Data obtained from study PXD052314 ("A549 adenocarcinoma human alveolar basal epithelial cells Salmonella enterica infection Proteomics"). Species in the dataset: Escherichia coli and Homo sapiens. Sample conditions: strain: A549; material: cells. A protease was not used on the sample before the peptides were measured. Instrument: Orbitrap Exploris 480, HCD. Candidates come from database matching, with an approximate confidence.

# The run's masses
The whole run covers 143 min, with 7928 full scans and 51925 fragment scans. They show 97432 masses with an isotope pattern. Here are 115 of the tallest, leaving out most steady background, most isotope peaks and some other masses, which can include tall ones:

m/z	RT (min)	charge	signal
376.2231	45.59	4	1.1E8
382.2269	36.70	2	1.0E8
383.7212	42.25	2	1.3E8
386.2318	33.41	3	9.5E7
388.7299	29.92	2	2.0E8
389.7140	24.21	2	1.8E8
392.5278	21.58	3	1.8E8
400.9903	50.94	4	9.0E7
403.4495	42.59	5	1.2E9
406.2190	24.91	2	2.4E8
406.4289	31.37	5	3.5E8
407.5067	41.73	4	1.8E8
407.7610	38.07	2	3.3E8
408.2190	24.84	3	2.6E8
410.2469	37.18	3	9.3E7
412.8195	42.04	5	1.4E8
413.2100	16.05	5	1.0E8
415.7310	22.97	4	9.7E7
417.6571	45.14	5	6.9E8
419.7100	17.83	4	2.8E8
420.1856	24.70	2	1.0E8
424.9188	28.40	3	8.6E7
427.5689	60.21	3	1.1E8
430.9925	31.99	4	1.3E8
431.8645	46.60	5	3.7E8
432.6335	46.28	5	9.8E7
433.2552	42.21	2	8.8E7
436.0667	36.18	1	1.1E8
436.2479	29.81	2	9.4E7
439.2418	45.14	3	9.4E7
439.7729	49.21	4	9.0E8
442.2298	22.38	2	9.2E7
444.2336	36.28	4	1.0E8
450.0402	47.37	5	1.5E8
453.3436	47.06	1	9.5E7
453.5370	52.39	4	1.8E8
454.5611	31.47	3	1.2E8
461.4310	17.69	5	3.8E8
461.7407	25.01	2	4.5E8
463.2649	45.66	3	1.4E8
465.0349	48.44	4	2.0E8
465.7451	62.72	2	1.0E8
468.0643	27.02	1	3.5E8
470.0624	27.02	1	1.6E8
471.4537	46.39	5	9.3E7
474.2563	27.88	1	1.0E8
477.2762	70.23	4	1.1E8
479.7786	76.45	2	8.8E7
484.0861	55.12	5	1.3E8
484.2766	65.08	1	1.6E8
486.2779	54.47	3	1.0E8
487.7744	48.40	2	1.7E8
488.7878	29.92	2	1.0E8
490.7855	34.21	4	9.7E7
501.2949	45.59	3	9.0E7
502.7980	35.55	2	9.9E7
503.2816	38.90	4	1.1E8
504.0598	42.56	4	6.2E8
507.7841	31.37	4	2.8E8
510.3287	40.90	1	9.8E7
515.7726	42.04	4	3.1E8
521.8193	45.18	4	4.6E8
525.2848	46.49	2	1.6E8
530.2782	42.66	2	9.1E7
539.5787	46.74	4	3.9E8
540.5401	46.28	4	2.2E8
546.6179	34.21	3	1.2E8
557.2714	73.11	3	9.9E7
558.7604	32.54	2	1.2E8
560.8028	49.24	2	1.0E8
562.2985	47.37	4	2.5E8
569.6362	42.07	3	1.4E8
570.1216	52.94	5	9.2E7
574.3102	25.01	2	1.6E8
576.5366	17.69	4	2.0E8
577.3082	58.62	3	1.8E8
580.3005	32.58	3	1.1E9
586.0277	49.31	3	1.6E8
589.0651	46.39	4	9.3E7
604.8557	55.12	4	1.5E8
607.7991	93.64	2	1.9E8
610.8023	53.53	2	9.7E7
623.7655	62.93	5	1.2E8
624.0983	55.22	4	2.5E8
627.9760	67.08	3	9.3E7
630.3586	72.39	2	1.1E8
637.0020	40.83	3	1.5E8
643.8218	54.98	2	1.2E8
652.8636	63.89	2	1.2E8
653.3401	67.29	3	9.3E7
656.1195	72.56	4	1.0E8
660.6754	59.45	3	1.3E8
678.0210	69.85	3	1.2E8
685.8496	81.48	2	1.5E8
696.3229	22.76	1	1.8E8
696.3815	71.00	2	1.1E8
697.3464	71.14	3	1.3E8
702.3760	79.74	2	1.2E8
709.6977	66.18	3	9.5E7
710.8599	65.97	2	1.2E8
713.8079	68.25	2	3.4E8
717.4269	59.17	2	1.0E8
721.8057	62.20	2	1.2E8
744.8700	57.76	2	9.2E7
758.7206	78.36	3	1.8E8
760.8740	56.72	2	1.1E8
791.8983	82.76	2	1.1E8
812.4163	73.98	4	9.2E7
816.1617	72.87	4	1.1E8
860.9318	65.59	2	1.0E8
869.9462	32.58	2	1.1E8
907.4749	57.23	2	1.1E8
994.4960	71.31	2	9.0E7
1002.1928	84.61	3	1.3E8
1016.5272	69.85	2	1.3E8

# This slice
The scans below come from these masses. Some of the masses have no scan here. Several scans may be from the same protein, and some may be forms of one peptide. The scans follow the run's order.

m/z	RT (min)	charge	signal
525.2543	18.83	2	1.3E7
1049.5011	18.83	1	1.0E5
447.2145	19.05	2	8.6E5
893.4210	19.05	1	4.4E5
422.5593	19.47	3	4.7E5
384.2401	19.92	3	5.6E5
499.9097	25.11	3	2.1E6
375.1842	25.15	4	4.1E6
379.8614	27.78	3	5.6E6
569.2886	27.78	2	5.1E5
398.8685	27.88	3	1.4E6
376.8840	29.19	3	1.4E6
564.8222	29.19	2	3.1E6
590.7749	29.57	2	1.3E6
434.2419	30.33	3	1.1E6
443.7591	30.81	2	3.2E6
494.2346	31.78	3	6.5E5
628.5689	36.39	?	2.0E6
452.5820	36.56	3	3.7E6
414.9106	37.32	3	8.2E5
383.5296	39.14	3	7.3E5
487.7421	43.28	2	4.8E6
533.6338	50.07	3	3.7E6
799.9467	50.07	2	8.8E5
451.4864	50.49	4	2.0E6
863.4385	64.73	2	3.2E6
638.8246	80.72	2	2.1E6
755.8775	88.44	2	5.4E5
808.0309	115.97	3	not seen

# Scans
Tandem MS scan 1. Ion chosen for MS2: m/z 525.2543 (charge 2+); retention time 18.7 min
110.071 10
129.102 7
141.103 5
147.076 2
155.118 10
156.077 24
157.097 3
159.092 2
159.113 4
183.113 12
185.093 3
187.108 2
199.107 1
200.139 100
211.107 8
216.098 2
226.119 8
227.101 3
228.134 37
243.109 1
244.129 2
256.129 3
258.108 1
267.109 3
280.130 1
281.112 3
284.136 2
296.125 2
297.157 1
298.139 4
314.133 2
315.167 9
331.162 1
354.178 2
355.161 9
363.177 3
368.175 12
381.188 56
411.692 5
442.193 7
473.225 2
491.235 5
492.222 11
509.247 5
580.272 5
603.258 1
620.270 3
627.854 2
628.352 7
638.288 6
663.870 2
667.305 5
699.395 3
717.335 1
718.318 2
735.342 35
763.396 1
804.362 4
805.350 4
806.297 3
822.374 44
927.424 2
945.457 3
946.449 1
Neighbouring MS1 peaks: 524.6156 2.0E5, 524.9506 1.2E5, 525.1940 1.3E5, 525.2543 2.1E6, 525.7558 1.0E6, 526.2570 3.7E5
Assignments: 110.071 immonium H; 156.077 y1; 157.097 internal SP-CO; 185.093 internal SP; 199.107 internal PE-CO; 200.139 a2; 211.107 b2-NH3; 226.119 internal QP; 227.101 internal PE; 228.134 b2; 258.108 internal EQ; 267.109 y2-NH3; 284.136 y2; 296.125 internal SPE-H2O; 297.157 b3-H2O; 298.139 b3-NH3; 314.133 internal SPE; 315.167 b3; 354.178 internal QPQ; 355.161 internal PEQ; 363.177 y3-H2O; 368.175 y6++; 381.188 y3; 411.692 y7++; 442.193 internal SPEQ; 491.235 y4-H2O; 492.222 y4-NH3; 509.247 y4; 580.272 internal PEQPQ; 638.288 y5; 717.335 y6-H2O; 718.318 y6-NH3; 735.342 y6; 804.362 y7-H2O; 805.350 y7-NH3; 822.374 y7
ID: NISPEQPQH, probability 99%
From: SEC23-interacting protein (SEC23IP, Q9Y6Y8)

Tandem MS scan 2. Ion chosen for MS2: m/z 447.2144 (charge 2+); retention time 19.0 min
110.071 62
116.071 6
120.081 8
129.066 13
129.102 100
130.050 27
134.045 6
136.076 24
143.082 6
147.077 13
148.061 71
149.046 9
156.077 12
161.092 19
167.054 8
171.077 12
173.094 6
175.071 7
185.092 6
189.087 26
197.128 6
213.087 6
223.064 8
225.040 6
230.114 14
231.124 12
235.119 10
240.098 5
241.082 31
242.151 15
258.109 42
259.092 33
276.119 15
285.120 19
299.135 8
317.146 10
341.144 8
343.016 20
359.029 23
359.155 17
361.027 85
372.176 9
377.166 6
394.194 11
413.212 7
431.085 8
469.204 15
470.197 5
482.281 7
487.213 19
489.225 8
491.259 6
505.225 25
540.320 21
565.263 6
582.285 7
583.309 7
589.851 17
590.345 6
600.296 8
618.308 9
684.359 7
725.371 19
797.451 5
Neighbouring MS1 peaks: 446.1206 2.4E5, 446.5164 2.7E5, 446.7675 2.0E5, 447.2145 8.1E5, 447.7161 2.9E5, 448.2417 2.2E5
Assignments: 130.050 y1-H2O; 148.061 y1; 161.092 a2; 171.077 b2-H2O; 189.087 b2; 258.109 b3-H2O; 259.092 y2-NH3; 276.119 b3; 299.135 internal STQ-H2O; 317.146 internal STQ; 359.155 b4-H2O; 372.176 y3-NH3; 377.166 b4; 487.213 b5-H2O; 505.225 b5; 600.296 b6-H2O; 618.308 b6
ID: TSSTQLQE, probability 99%
From: SEC23-interacting protein (SEC23IP, Q9Y6Y8)

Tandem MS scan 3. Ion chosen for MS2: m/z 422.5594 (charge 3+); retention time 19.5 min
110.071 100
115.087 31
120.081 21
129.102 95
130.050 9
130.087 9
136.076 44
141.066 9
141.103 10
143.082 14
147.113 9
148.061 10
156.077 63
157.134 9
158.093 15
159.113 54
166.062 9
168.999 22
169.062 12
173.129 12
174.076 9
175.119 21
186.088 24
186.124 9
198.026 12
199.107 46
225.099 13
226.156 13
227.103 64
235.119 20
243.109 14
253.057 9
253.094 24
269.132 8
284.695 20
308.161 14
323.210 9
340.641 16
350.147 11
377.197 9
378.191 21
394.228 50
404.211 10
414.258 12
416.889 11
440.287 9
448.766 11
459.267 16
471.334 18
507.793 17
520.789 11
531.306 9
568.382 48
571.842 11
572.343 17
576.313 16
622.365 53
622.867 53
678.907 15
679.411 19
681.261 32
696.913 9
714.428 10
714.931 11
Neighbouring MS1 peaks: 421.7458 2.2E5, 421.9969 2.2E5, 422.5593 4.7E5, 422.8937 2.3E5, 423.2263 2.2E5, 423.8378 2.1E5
Assignments: 110.071 immonium H; 129.102 y1-H2O; 130.087 y1-NH3; 136.076 immonium Y; 147.113 y1; 158.093 a2; 169.062 b2-NH3; 186.088 b2; 284.695 y5++; 323.210 internal PPK; 340.641 b6-H2O++; 350.147 internal PHD; 416.889 parent-NH3+++; 459.267 y8++; 471.334 y4; 568.382 y5; 681.261 b6-NH3
ID: QGYPHDPPKVK, probability 99%
From: NEDD8-conjugating enzyme Ubc12 (UBE2M, P61081)

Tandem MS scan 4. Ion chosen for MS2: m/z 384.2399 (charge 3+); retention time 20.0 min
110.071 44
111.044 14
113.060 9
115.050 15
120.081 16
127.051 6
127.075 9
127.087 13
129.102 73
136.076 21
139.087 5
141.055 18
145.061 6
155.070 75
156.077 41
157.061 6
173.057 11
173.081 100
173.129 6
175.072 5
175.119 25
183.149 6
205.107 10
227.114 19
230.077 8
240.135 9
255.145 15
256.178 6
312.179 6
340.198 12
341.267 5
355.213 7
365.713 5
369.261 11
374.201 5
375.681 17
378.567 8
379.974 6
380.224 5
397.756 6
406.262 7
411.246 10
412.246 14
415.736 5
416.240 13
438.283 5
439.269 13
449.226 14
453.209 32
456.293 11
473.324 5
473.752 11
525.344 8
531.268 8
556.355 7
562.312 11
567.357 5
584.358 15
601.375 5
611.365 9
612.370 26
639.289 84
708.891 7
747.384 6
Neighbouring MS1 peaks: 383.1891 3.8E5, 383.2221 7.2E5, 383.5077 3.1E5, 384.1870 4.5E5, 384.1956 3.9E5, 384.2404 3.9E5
Assignments: 110.071 immonium H; 120.081 b2-NH3++; 156.077 y1; 227.114 y2; 256.178 b2; 340.198 y3; 341.267 a3; 369.261 b3; 378.567 parent-NH3+++; 406.262 b7++; 438.283 b4-H2O; 439.269 y4; 456.293 b4; 556.355 a5; 567.357 y5; 584.358 b5
ID: RVLSQKVIAH, probability 99%
From: 5-formyltetrahydrofolate cyclo-ligase (MTHFS, P49914)

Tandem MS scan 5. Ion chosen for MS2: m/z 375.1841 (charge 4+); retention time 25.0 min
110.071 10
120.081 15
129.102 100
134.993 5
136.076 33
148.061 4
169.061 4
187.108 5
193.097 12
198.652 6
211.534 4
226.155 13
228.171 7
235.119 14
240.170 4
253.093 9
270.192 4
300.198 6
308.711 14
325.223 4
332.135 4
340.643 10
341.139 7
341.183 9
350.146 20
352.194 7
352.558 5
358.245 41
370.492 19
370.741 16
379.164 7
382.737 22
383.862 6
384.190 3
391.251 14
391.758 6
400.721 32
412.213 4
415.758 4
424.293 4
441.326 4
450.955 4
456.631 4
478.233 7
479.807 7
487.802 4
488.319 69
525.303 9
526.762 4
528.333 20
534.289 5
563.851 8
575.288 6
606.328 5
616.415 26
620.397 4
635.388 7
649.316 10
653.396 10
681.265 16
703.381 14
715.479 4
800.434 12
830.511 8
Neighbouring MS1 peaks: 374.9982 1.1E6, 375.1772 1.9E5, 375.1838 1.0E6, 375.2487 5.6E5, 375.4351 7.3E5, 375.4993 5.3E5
Compared with scan 3, this peptide measures about 232.05 Da heavier. Shifted by that mass, divided by the ion's charge: that scan's y1 to 379.164 (y3 here), y4 to 703.381 (y6 here), y5 to 800.434 (y7 here), y5++ to 400.721 (y7++ here), y8++ to 575.288 (y10++ here).
Assignments: 110.071 immonium H; 136.076 immonium Y; 148.061 y1; 169.061 b2-NH3; 325.223 internal PKV; 340.643 b6-H2O++; 350.146 internal PHD; 352.194 y6++; 379.164 y3; 383.862 y10+++; 400.721 y7++; 478.233 y4; 526.762 y9++; 575.288 y10++; 606.328 y5; 681.265 b6-NH3; 703.381 y6; 800.434 y7
ID: QGYPHDPPKVKCE, probability 99%
From: NEDD8-conjugating enzyme Ubc12 (UBE2M, P61081)
Likely co-fragmented peptide: KKLAPKDVKIRIS [z=4] - 488.319 y4; 616.415 y5; 715.479 y6; 830.511 y7

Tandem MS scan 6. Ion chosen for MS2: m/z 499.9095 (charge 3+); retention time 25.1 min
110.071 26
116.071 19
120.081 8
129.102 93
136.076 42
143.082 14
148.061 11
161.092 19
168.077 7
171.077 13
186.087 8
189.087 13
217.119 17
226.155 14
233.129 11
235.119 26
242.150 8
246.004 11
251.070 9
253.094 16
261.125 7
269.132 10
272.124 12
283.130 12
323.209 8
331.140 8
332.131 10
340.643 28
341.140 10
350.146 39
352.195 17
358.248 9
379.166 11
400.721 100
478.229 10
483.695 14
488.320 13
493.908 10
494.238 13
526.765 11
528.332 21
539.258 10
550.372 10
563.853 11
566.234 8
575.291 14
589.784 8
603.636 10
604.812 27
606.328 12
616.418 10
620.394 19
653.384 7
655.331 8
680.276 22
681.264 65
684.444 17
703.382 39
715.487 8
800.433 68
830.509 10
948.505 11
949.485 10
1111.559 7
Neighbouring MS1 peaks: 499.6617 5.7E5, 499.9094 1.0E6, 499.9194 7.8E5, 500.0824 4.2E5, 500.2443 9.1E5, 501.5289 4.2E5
Same neutral mass as scan 5, at another charge and at about the same time. Shared peaks include scan 5's y4, y5, y6, y6++, y7, y7++, y9++ and y10++.
Assignments: 110.071 immonium H; 136.076 immonium Y; 148.061 y1; 168.077 b2-H2O; 186.087 b2; 226.155 internal PK; 233.129 internal YP-CO; 235.119 internal PH; 251.070 y2; 253.094 internal HD; 261.125 internal YP; 283.130 b5-H2O++; 323.209 internal PPK; 331.140 b3-H2O; 340.643 b6-H2O++; 350.146 internal PHD; 352.195 y6++; 379.166 y3; 400.721 y7++; 478.229 y4; 493.908 parent-H2O+++; 494.238 parent-NH3+++; 526.765 y9++; 550.372 internal PPKVK; 566.234 b5-NH3; 575.291 y10++; 606.328 y5; 653.384 internal PPKVKC; 680.276 b6-H2O; 681.264 b6-NH3; 703.382 y6; 800.433 y7
ID: QGYPHDPPKVKCE, probability 99%
From: NEDD8-conjugating enzyme Ubc12 (UBE2M, P61081)

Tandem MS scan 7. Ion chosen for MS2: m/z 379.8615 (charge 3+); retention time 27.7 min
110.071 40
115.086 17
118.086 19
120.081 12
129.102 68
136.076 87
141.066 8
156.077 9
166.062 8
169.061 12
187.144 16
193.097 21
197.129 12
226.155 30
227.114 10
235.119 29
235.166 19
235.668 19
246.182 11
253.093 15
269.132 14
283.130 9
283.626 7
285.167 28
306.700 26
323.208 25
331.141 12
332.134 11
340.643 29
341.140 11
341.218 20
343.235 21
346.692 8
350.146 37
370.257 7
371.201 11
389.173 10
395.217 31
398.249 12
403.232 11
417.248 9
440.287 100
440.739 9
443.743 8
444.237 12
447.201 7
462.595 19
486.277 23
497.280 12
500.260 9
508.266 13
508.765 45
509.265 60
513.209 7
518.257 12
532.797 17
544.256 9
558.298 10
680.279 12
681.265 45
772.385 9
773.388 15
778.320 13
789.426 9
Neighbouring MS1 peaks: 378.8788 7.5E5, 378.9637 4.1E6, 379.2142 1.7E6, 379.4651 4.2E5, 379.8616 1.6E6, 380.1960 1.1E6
Compared with scan 3, the neutral mass is about 128.09 Da lighter. Shifted by that mass, divided by the ion's charge: that scan's y4 to 343.235 (y3 here), y5 to 440.287 (y4 here), y8++ to 395.217 (y7++ here).
Assignments: 110.071 immonium H; 118.086 y1; 136.076 immonium Y; 169.061 b2-NH3; 246.182 y2; 283.130 b5-H2O++; 283.626 b5-NH3++; 323.208 internal PPK; 331.141 b3-H2O; 340.643 b6-H2O++; 343.235 y3; 346.692 y6++; 350.146 internal PHD; 389.173 b7-H2O++; 395.217 y7++; 440.287 y4; 447.201 internal PHDP; 513.209 internal YPHD; 544.256 internal PHDPP; 680.279 b6-H2O; 681.265 b6-NH3; 778.320 b7-NH3; 789.426 y7
ID: QGYPHDPPKV, probability 99%
From: NEDD8-conjugating enzyme Ubc12 (UBE2M, P61081)
Likely co-fragmented peptide: GARIVSRPEELRE [z=4] - 285.167 b3; 398.249 b4; 417.248 y3; 772.385 y6

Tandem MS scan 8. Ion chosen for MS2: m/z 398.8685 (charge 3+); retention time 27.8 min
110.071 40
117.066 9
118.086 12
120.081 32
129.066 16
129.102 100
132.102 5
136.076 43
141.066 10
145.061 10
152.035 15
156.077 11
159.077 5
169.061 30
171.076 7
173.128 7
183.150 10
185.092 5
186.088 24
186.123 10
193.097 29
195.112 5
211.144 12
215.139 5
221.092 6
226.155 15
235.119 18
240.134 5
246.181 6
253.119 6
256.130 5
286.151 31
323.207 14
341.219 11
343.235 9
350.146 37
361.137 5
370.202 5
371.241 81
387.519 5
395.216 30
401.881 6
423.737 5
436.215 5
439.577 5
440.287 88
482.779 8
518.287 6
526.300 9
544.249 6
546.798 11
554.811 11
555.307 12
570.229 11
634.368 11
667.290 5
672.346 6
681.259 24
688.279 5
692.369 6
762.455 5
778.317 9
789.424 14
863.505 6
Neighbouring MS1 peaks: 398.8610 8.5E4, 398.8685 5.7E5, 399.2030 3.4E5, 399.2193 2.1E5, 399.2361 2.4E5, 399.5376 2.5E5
Against scan 7, the neutral mass is about 57.02 Da heavier. Recurring here: scan 7's y1, y2, y3, y4, y7 and y7++.
Assignments: 110.071 immonium H; 118.086 y1; 136.076 immonium Y; 169.061 b2-NH3; 186.088 b2; 246.181 y2; 323.207 internal PPK; 343.235 y3; 350.146 internal PHD; 395.216 y7++; 440.287 y4; 544.249 internal PHDPP; 555.307 y5; 672.346 internal PHDPPK; 692.369 y6; 789.424 y7
ID: GQGYPHDPPKV, probability 99%
From: NEDD8-conjugating enzyme Ubc12 (UBE2M, P61081)

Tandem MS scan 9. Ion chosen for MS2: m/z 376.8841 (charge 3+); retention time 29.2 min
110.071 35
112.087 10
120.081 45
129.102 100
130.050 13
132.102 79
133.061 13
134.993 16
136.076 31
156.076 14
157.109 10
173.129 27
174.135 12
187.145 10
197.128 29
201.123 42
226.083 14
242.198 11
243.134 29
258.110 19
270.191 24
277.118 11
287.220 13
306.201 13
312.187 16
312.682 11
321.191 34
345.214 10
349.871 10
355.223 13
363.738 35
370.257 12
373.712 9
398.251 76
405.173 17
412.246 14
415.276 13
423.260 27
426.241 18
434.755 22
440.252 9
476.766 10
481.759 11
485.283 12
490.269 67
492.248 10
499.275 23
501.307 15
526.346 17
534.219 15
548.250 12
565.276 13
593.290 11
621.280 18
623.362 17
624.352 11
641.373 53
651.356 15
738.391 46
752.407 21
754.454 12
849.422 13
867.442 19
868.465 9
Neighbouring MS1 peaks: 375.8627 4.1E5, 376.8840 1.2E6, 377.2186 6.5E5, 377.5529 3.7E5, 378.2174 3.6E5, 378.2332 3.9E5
Assignments: 112.087 immonium R-NH3; 132.102 y1; 242.198 a2; 243.134 y2-H2O; 270.191 b2; 312.187 b5-H2O++; 321.191 b5++; 370.257 a3; 398.251 b3; 426.241 b7-NH3++; 434.755 b7++; 490.269 b8-H2O++; 499.275 b8++; 526.346 b4; 623.362 b5-H2O; 624.352 b5-NH3; 641.373 b5; 754.454 b6
ID: RIQKDINEL, probability 99%
From: NEDD8-conjugating enzyme Ubc12 (UBE2M, P61081)

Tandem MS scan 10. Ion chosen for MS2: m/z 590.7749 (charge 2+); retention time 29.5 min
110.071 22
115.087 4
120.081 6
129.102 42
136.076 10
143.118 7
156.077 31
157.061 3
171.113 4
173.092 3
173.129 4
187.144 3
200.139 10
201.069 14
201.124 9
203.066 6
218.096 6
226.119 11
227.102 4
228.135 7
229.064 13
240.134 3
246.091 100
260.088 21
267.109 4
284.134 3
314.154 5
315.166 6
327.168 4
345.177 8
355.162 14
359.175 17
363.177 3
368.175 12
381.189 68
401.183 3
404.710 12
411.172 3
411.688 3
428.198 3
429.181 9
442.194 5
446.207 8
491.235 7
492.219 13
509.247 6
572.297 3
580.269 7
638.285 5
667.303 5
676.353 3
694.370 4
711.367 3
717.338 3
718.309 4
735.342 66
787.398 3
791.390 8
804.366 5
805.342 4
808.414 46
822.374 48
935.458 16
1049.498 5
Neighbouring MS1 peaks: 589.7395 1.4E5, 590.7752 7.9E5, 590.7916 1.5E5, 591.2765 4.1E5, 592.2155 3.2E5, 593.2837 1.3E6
Against scan 1, this peptide measures about 131.04 Da heavier. The peaks in common include that scan's y2, y3, y4, y5, y6, y6++, y7 and y7++. Moved by the same mass: that scan's b2 to 359.175 (b3 here), b3 to 446.207 (b4 here).
Assignments: 110.071 immonium H; 156.077 y1; 173.129 internal IS-CO; 200.139 internal NI-CO; 201.124 internal IS; 218.096 a2; 226.119 internal QP; 227.102 internal PE; 228.135 internal NI; 229.064 b2-NH3; 246.091 b2; 267.109 y2-NH3; 284.134 y2; 315.166 internal NIS; 355.162 internal PEQ; 359.175 b3; 363.177 y3-H2O; 368.175 y6++; 381.189 y3; 411.688 y7++; 428.198 b4-H2O; 429.181 b4-NH3; 442.194 internal SPEQ; 446.207 b4; 491.235 y4-H2O; 492.219 y4-NH3; 509.247 y4; 580.269 internal PEQPQ; 638.285 y5; 717.338 y6-H2O; 735.342 y6; 804.366 y7-H2O; 805.342 y7-NH3; 822.374 y7; 935.458 y8; 1049.498 y9
ID: MNISPEQPQH, probability 99%
From: SEC23-interacting protein (SEC23IP, Q9Y6Y8)

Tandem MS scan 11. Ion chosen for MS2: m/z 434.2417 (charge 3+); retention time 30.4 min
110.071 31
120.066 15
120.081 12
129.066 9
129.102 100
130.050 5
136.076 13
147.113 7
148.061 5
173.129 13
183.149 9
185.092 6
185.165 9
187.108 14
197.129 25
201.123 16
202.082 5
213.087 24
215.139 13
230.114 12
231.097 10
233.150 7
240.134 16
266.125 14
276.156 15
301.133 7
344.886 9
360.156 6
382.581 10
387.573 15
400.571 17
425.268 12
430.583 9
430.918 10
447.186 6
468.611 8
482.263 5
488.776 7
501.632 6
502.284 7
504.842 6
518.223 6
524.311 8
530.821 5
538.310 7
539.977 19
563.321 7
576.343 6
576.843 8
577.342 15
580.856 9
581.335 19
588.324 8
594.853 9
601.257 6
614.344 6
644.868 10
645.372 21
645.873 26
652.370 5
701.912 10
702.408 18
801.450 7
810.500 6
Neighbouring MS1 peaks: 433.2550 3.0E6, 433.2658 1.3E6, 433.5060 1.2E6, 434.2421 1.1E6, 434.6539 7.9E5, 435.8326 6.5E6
Assignments: 130.050 y1-H2O; 148.061 y1; 215.139 a2; 276.156 y2; 482.263 b4-H2O; 577.342 b10++; 581.335 b5-H2O; 652.370 b6-H2O; 801.450 y7
ID: ELEKVANQIKE, probability 90%
From: SEC23-interacting protein (SEC23IP, Q9Y6Y8)

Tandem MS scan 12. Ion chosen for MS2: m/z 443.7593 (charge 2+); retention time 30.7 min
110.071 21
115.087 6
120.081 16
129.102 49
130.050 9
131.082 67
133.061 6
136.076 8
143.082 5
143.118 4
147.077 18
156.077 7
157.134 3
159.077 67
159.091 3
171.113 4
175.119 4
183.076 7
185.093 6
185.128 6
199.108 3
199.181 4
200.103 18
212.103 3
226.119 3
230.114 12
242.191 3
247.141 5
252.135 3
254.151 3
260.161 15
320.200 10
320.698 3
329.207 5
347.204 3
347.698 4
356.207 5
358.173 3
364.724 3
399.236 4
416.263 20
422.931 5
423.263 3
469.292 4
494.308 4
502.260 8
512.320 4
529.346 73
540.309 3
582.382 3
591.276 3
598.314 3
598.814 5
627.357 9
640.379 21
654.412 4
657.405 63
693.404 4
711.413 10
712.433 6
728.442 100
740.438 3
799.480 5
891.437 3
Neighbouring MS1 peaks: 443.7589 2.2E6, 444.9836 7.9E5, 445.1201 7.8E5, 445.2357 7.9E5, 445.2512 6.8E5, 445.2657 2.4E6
Assignments: 115.087 internal AA-CO; 130.050 y1-NH3; 131.082 a2; 143.082 internal AA; 147.077 y1; 159.077 b2; 200.103 internal AQ; 212.103 b3-H2O; 230.114 b3; 260.161 y2; 329.207 y5++; 358.173 b4; 364.724 y6++; 399.236 y3-NH3; 416.263 y3; 469.292 internal AQLR; 512.320 y4-NH3; 529.346 y4; 627.357 b6; 640.379 y5-NH3; 657.405 y5; 711.413 y6-NH3; 728.442 y6; 740.438 b7; 799.480 y7
ID: SAAQLRIQ, probability 99%
From: NEDD8-conjugating enzyme Ubc12 (UBE2M, P61081)

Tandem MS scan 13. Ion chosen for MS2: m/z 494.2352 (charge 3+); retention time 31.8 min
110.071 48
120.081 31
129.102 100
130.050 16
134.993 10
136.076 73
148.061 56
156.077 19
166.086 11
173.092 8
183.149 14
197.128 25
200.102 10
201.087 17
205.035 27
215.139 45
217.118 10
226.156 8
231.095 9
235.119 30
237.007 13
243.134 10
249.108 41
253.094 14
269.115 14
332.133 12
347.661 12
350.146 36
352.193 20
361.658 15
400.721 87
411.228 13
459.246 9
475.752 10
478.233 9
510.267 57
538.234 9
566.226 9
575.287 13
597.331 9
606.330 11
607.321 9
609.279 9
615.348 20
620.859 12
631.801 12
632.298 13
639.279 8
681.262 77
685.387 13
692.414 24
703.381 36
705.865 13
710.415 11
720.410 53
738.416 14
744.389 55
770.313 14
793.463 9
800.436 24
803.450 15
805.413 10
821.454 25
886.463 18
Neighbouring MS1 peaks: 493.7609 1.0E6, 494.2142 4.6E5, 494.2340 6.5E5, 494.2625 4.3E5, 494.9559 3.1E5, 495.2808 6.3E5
Against scan 6, the neutral mass is about 17.02 Da lighter. Recurring here: that scan's y1, y4, y5, y6, y6++, y7, y7++ and y10++.
Assignments: 110.071 immonium H; 130.050 y1-H2O; 136.076 immonium Y; 148.061 y1; 332.133 b6-H2O++; 350.146 internal PHD; 352.193 y6++; 400.721 y7++; 478.233 y4; 575.287 y10++; 606.330 y5; 681.262 b6; 703.381 y6; 800.436 y7
ID: [Gln->pyro-Glu]-QGYPHDPPKVKCE, probability 99%
From: NEDD8-conjugating enzyme Ubc12 (UBE2M, P61081)

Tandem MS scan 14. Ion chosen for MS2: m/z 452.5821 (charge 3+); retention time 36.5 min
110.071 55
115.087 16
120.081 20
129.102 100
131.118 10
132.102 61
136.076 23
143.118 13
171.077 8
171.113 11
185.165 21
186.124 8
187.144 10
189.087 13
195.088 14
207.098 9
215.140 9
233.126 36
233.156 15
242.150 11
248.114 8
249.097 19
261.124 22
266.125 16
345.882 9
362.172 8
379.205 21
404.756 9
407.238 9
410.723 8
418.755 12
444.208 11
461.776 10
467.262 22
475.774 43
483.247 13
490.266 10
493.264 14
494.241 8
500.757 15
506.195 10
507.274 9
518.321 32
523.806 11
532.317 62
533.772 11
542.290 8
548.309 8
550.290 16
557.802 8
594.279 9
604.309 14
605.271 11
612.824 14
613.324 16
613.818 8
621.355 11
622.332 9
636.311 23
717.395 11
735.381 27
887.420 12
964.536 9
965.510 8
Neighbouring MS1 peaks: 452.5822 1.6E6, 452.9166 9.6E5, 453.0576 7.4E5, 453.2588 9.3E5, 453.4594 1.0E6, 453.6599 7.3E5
Assignments: 110.071 immonium H; 132.102 y1; 136.076 immonium Y; 215.140 y2-H2O; 242.150 b2; 362.172 internal PYT; 379.205 b3; 490.266 internal KPYT; 493.264 y4; 507.274 b4; 557.802 y9++; 604.309 b10-NH3++; 612.824 b10++; 613.324 y10-NH3++; 621.355 y5; 636.311 b5; 735.381 b6
ID: LQHQEVKPYTL, probability 99%
From: 5-formyltetrahydrofolate cyclo-ligase (MTHFS, P49914)

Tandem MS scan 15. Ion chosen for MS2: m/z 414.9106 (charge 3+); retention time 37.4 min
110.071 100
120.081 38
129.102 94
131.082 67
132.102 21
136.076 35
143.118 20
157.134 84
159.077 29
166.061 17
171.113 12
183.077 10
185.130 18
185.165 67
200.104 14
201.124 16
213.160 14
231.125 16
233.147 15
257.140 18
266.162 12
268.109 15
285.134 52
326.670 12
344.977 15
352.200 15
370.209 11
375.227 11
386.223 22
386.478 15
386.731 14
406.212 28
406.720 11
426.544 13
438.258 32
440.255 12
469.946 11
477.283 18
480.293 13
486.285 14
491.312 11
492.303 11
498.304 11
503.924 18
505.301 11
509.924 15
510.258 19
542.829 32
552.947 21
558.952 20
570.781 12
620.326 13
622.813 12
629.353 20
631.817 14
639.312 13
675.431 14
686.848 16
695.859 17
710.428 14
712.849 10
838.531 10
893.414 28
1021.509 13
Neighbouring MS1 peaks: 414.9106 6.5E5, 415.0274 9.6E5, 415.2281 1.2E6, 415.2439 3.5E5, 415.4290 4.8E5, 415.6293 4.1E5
Assignments: 131.082 a2; 132.102 y1; 159.077 b2; 375.227 y3; 498.304 y8-H2O++; 542.829 y9++
ID: SAAQLRIQKDI, probability 90%
From: NEDD8-conjugating enzyme Ubc12 (UBE2M, P61081)

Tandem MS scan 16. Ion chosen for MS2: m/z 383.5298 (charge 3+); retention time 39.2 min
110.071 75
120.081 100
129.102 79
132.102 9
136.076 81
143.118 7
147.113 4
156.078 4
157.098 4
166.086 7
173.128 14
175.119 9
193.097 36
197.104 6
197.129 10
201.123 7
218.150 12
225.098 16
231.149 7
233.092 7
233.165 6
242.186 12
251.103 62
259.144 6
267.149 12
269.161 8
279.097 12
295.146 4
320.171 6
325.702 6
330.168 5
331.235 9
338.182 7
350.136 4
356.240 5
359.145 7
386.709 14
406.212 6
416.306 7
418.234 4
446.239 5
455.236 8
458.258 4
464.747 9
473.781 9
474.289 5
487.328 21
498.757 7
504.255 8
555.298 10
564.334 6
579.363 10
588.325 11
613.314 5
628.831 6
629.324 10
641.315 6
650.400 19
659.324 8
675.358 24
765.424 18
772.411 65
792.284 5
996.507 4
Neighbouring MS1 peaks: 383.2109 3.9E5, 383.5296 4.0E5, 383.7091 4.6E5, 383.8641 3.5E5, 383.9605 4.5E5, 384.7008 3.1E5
Assignments: 136.076 immonium Y; 175.119 y1; 193.097 a2; 325.702 y5++; 464.747 y7++; 579.363 y4; 650.400 y5; 765.424 y6
ID: GYYDAYLKR, probability 99%
From: 5-formyltetrahydrofolate cyclo-ligase (MTHFS, P49914)
Likely co-fragmented peptide: KFFLSHPSYRHL [z=4] - 132.102 y1; 269.161 y2; 588.325 y4; 675.358 y5; 772.411 y6; 996.507 y8

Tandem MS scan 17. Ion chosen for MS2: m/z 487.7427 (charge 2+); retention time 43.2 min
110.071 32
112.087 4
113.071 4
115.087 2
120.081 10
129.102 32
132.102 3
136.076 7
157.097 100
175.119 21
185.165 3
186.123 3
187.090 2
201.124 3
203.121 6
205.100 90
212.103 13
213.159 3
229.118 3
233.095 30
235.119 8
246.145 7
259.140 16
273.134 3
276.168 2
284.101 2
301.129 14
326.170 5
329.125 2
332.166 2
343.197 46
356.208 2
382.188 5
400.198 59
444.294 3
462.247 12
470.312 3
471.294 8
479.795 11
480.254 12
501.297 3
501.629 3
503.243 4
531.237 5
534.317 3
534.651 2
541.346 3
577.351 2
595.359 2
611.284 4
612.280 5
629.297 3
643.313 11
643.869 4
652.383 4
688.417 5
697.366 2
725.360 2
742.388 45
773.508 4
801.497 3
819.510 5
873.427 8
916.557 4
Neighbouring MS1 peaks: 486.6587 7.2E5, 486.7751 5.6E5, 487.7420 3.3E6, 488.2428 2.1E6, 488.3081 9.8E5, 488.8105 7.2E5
Assignments: 110.071 immonium H; 132.102 y1; 136.076 immonium Y; 205.100 a2; 212.103 internal PN; 229.118 y2-NH3; 233.095 b2; 235.119 internal HP; 246.145 y2; 273.134 internal YH-CO; 301.129 internal YH; 326.170 y3-NH3; 332.166 b3; 343.197 y3; 400.198 internal VYH; 462.247 y4-H2O; 480.254 y4; 531.237 internal MVYH; 725.360 y6-NH3; 742.388 y6; 873.427 y7
ID: TMVYHPNI, probability 99%
From: NEDD8-conjugating enzyme Ubc12 (UBE2M, P61081)

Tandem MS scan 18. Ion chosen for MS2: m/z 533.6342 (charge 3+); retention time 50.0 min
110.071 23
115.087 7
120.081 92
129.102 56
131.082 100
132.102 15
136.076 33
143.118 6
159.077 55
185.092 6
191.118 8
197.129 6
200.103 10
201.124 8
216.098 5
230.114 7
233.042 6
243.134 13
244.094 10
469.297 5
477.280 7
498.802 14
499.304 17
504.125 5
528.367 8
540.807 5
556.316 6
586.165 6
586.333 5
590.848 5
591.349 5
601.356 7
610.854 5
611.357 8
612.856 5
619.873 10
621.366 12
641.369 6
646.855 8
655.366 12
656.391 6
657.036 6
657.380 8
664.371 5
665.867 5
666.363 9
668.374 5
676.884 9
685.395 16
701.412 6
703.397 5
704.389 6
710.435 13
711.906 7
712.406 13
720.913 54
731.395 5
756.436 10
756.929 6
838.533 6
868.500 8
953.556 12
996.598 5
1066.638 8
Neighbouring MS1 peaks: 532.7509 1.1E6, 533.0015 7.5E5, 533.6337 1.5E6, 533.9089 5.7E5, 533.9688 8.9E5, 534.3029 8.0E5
Compared with scan 15, the neutral mass is about 356.17 Da heavier. Recurring here: scan 15's b2 and y1. Moved by the same mass, divided by the ion's charge: that scan's y3 to 731.395 (y6 here), y9++ to 720.913 (y12++ here).
Assignments: 131.082 a2; 132.102 y1; 159.077 b2; 200.103 internal AQ; 216.098 internal NE-CO; 230.114 b3; 243.134 y2-H2O; 244.094 internal NE; 498.802 b9++; 499.304 b9++ isotope; 556.316 b10++; 612.856 b11++; 621.366 y10++; 676.884 y11-NH3++; 685.395 y11++; 711.906 y12-H2O++; 712.406 y12-NH3++; 720.913 y12++; 731.395 y6; 756.436 y13++; 868.500 b8; 996.598 b9
ID: SAAQLRIQKDINEL, probability 99%
From: NEDD8-conjugating enzyme Ubc12 (UBE2M, P61081)

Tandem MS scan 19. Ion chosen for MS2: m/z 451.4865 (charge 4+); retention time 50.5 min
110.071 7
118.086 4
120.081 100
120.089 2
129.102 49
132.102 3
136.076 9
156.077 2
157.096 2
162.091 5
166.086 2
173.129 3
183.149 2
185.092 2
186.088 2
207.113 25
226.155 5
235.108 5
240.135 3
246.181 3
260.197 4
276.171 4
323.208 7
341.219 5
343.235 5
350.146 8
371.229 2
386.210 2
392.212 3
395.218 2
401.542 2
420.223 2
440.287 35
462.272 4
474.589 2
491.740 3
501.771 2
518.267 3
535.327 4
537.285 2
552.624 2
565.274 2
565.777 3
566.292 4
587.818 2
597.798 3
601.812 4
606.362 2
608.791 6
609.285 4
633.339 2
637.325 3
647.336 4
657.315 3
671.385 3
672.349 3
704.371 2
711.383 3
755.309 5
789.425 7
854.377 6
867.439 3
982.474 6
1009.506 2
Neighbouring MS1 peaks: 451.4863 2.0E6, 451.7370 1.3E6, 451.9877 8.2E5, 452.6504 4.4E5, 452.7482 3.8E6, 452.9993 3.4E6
Compared with scan 8, the neutral mass is about 608.33 Da heavier. The peaks in common include that scan's y1, y2, y3, y4, y7 and y7++.
Assignments: 110.071 immonium H; 118.086 y1; 120.081 immonium F; 129.102 internal VG-CO; 136.076 immonium Y; 157.096 internal VG; 186.088 internal GQ; 207.113 a2; 226.155 internal PK; 235.108 b2; 246.181 y2; 276.171 internal FK; 323.208 internal PPK; 343.235 y3; 350.146 internal PHD; 386.210 y7-H2O++; 395.218 y7++; 440.287 y4; 462.272 internal SFKV; 474.589 y13+++; 552.624 y15+++; 597.798 y11++; 647.336 y12++; 672.349 internal PHDPPK; 711.383 y13++; 789.425 y7; 1009.506 y9
ID: FSFKVGQGYPHDPPKV, probability 99%
From: NEDD8-conjugating enzyme Ubc12 (UBE2M, P61081)

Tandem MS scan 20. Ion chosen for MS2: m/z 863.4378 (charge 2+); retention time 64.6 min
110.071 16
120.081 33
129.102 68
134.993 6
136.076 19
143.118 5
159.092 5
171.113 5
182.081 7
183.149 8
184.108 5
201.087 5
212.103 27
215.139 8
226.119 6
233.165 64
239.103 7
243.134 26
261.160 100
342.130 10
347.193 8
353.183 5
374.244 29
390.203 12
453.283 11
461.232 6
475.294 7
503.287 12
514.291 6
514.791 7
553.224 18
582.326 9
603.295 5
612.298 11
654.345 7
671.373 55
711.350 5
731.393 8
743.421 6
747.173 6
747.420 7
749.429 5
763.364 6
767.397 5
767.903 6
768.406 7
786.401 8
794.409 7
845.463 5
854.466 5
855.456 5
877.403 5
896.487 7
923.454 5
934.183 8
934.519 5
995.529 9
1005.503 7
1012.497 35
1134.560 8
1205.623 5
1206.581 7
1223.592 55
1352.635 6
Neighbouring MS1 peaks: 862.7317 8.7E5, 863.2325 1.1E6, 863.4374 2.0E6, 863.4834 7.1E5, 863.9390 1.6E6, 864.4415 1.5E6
Assignments: 120.081 immonium F; 184.108 internal PN-CO; 201.087 y2-H2O; 212.103 internal PN; 215.139 internal LE-CO; 233.165 a2; 243.134 internal LE; 261.160 b2; 342.130 internal PED; 347.193 y3; 374.244 b3; 390.203 internal FLE; 453.283 internal PLNK; 461.232 y4; 475.294 a4; 503.287 b4; 553.224 internal PNPED; 582.326 b5-H2O; 603.295 y11-H2O++; 612.298 y11++; 654.345 y6-NH3; 671.373 y6; 786.401 y7; 794.409 b7-NH3; 923.454 b8-NH3; 1012.497 y9; 1223.592 y11; 1352.635 y12
ID: LFLEPNPEDPLNKEA, probability 99%
From: NEDD8-conjugating enzyme Ubc12 (UBE2M, P61081)

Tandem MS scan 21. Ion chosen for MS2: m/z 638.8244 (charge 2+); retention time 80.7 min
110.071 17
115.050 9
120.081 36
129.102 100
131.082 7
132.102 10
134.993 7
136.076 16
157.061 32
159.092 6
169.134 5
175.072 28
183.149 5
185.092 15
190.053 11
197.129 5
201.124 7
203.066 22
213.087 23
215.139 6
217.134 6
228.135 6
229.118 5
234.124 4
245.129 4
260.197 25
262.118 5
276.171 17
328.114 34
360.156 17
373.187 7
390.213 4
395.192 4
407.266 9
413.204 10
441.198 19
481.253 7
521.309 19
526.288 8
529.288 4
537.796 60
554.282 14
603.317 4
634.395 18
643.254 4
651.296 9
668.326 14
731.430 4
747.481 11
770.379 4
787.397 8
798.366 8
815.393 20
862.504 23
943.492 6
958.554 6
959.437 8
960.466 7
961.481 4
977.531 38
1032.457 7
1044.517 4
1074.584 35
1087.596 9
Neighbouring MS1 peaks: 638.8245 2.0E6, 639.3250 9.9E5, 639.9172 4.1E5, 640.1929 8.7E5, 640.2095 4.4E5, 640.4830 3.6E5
Assignments: 120.081 immonium F; 132.102 y1; 175.072 a2; 203.066 b2; 260.197 y2; 328.114 internal DPD; 390.213 internal NFK; 407.266 y3; 441.198 internal PDDL; 521.309 y4; 537.796 y9++; 554.282 internal PDDLL; 634.395 y5; 643.254 b6; 668.326 internal PDDLLN; 747.481 y6; 862.504 y7; 977.531 y8; 1074.584 y9
ID: SDPDDLLNFKL, probability 99%
From: NEDD8-conjugating enzyme Ubc12 (UBE2M, P61081)

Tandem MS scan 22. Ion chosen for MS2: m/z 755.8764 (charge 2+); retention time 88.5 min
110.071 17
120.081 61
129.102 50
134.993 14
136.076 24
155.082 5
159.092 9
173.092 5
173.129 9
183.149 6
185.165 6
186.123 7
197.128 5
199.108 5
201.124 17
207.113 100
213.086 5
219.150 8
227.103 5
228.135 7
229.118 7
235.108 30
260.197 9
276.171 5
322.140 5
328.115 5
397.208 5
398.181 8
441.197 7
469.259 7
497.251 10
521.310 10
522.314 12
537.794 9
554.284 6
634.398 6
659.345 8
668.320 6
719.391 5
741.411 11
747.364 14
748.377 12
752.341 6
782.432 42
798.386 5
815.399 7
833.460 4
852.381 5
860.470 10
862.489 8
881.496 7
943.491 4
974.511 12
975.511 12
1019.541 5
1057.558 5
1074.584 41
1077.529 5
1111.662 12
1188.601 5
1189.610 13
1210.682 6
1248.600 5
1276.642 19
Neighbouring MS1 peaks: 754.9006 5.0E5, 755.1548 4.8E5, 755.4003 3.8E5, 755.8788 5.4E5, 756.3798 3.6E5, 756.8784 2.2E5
Relative to scan 21, this peptide measures about 234.10 Da heavier. Recurring here: that scan's y2, y4, y5, y9 and y9++.
Assignments: 120.081 immonium F; 201.124 internal DL-CO; 207.113 a2; 213.086 internal DP; 228.135 internal LN; 229.118 internal DL; 235.108 b2; 260.197 y2; 276.171 internal FK; 322.140 b3; 328.115 internal DPD; 441.197 internal PDDL; 521.310 y4; 537.794 y9++; 554.284 internal PDDLL; 634.398 y5; 747.364 parent-NH3++; 1057.558 y9-NH3; 1074.584 y9; 1189.610 y10; 1276.642 y11
ID: SFSDPDDLLNFKL, probability 99%
From: NEDD8-conjugating enzyme Ubc12 (UBE2M, P61081)

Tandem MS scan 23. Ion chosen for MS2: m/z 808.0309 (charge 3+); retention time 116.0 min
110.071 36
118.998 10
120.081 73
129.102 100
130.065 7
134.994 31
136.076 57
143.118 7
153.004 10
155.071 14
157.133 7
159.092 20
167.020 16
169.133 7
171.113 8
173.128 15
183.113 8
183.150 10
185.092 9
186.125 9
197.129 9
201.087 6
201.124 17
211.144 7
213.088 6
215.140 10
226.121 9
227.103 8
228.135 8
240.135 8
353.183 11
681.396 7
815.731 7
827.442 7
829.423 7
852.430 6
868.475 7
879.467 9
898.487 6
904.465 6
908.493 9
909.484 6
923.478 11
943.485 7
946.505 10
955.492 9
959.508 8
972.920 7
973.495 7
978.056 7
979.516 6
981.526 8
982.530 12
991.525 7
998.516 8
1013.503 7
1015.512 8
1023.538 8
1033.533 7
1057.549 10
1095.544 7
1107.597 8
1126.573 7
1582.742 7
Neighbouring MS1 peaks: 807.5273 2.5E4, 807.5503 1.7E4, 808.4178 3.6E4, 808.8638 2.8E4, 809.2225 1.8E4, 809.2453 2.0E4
Assignments: -
ID: no confident match

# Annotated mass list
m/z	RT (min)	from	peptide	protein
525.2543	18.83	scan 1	NISPEQPQH	SEC23IP
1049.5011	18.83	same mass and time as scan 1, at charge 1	NISPEQPQH	SEC23IP
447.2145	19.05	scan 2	TSSTQLQE	SEC23IP
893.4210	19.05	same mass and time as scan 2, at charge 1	TSSTQLQE	SEC23IP
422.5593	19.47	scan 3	QGYPHDPPKVK	UBE2M
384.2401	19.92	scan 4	RVLSQKVIAH	MTHFS
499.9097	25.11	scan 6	QGYPHDPPKVKCE	UBE2M
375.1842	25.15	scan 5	QGYPHDPPKVKCE	UBE2M
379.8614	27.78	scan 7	QGYPHDPPKV	UBE2M
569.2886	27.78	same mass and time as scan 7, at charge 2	QGYPHDPPKV	UBE2M
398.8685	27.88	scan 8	GQGYPHDPPKV	UBE2M
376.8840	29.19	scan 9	RIQKDINEL	UBE2M
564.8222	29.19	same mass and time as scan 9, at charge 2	RIQKDINEL	UBE2M
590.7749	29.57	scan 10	MNISPEQPQH	SEC23IP
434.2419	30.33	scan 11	ELEKVANQIKE	SEC23IP
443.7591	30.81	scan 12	SAAQLRIQ	UBE2M
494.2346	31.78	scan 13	[Gln->pyro-Glu]-QGYPHDPPKVKCE	UBE2M
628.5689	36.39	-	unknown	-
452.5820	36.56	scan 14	LQHQEVKPYTL	MTHFS
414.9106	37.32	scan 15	SAAQLRIQKDI	UBE2M
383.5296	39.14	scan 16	GYYDAYLKR	MTHFS
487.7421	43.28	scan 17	TMVYHPNI	UBE2M
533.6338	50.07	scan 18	SAAQLRIQKDINEL	UBE2M
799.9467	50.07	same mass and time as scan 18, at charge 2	SAAQLRIQKDINEL	UBE2M
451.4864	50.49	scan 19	FSFKVGQGYPHDPPKV	UBE2M
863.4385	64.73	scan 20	LFLEPNPEDPLNKEA	UBE2M
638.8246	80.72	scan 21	SDPDDLLNFKL	UBE2M
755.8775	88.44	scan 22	SFSDPDDLLNFKL	UBE2M
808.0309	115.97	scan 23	unknown	-

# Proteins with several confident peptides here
- Scans 1, 2, 10 and 11: 4 peptides of SEC23-interacting protein (SEC23IP, Q9Y6Y8). These scans cover residues 893-911 and 991-1000 of its 1000 residues.
- Scans 3, 5, 6, 7, 8, 9, 12, 13, 15, 17, 18, 19, 20, 21 and 22: 13 peptides of NEDD8-conjugating enzyme Ubc12 (UBE2M, P61081). These scans cover residues 28-41, 50-62, 78-104 and 135-149 of its 183 residues.
- Scans 4, 14 and 16: 3 peptides of 5-formyltetrahydrofolate cyclo-ligase (MTHFS, P49914). These scans cover residues 34-43, 151-159 and 161-171 of its 203 residues.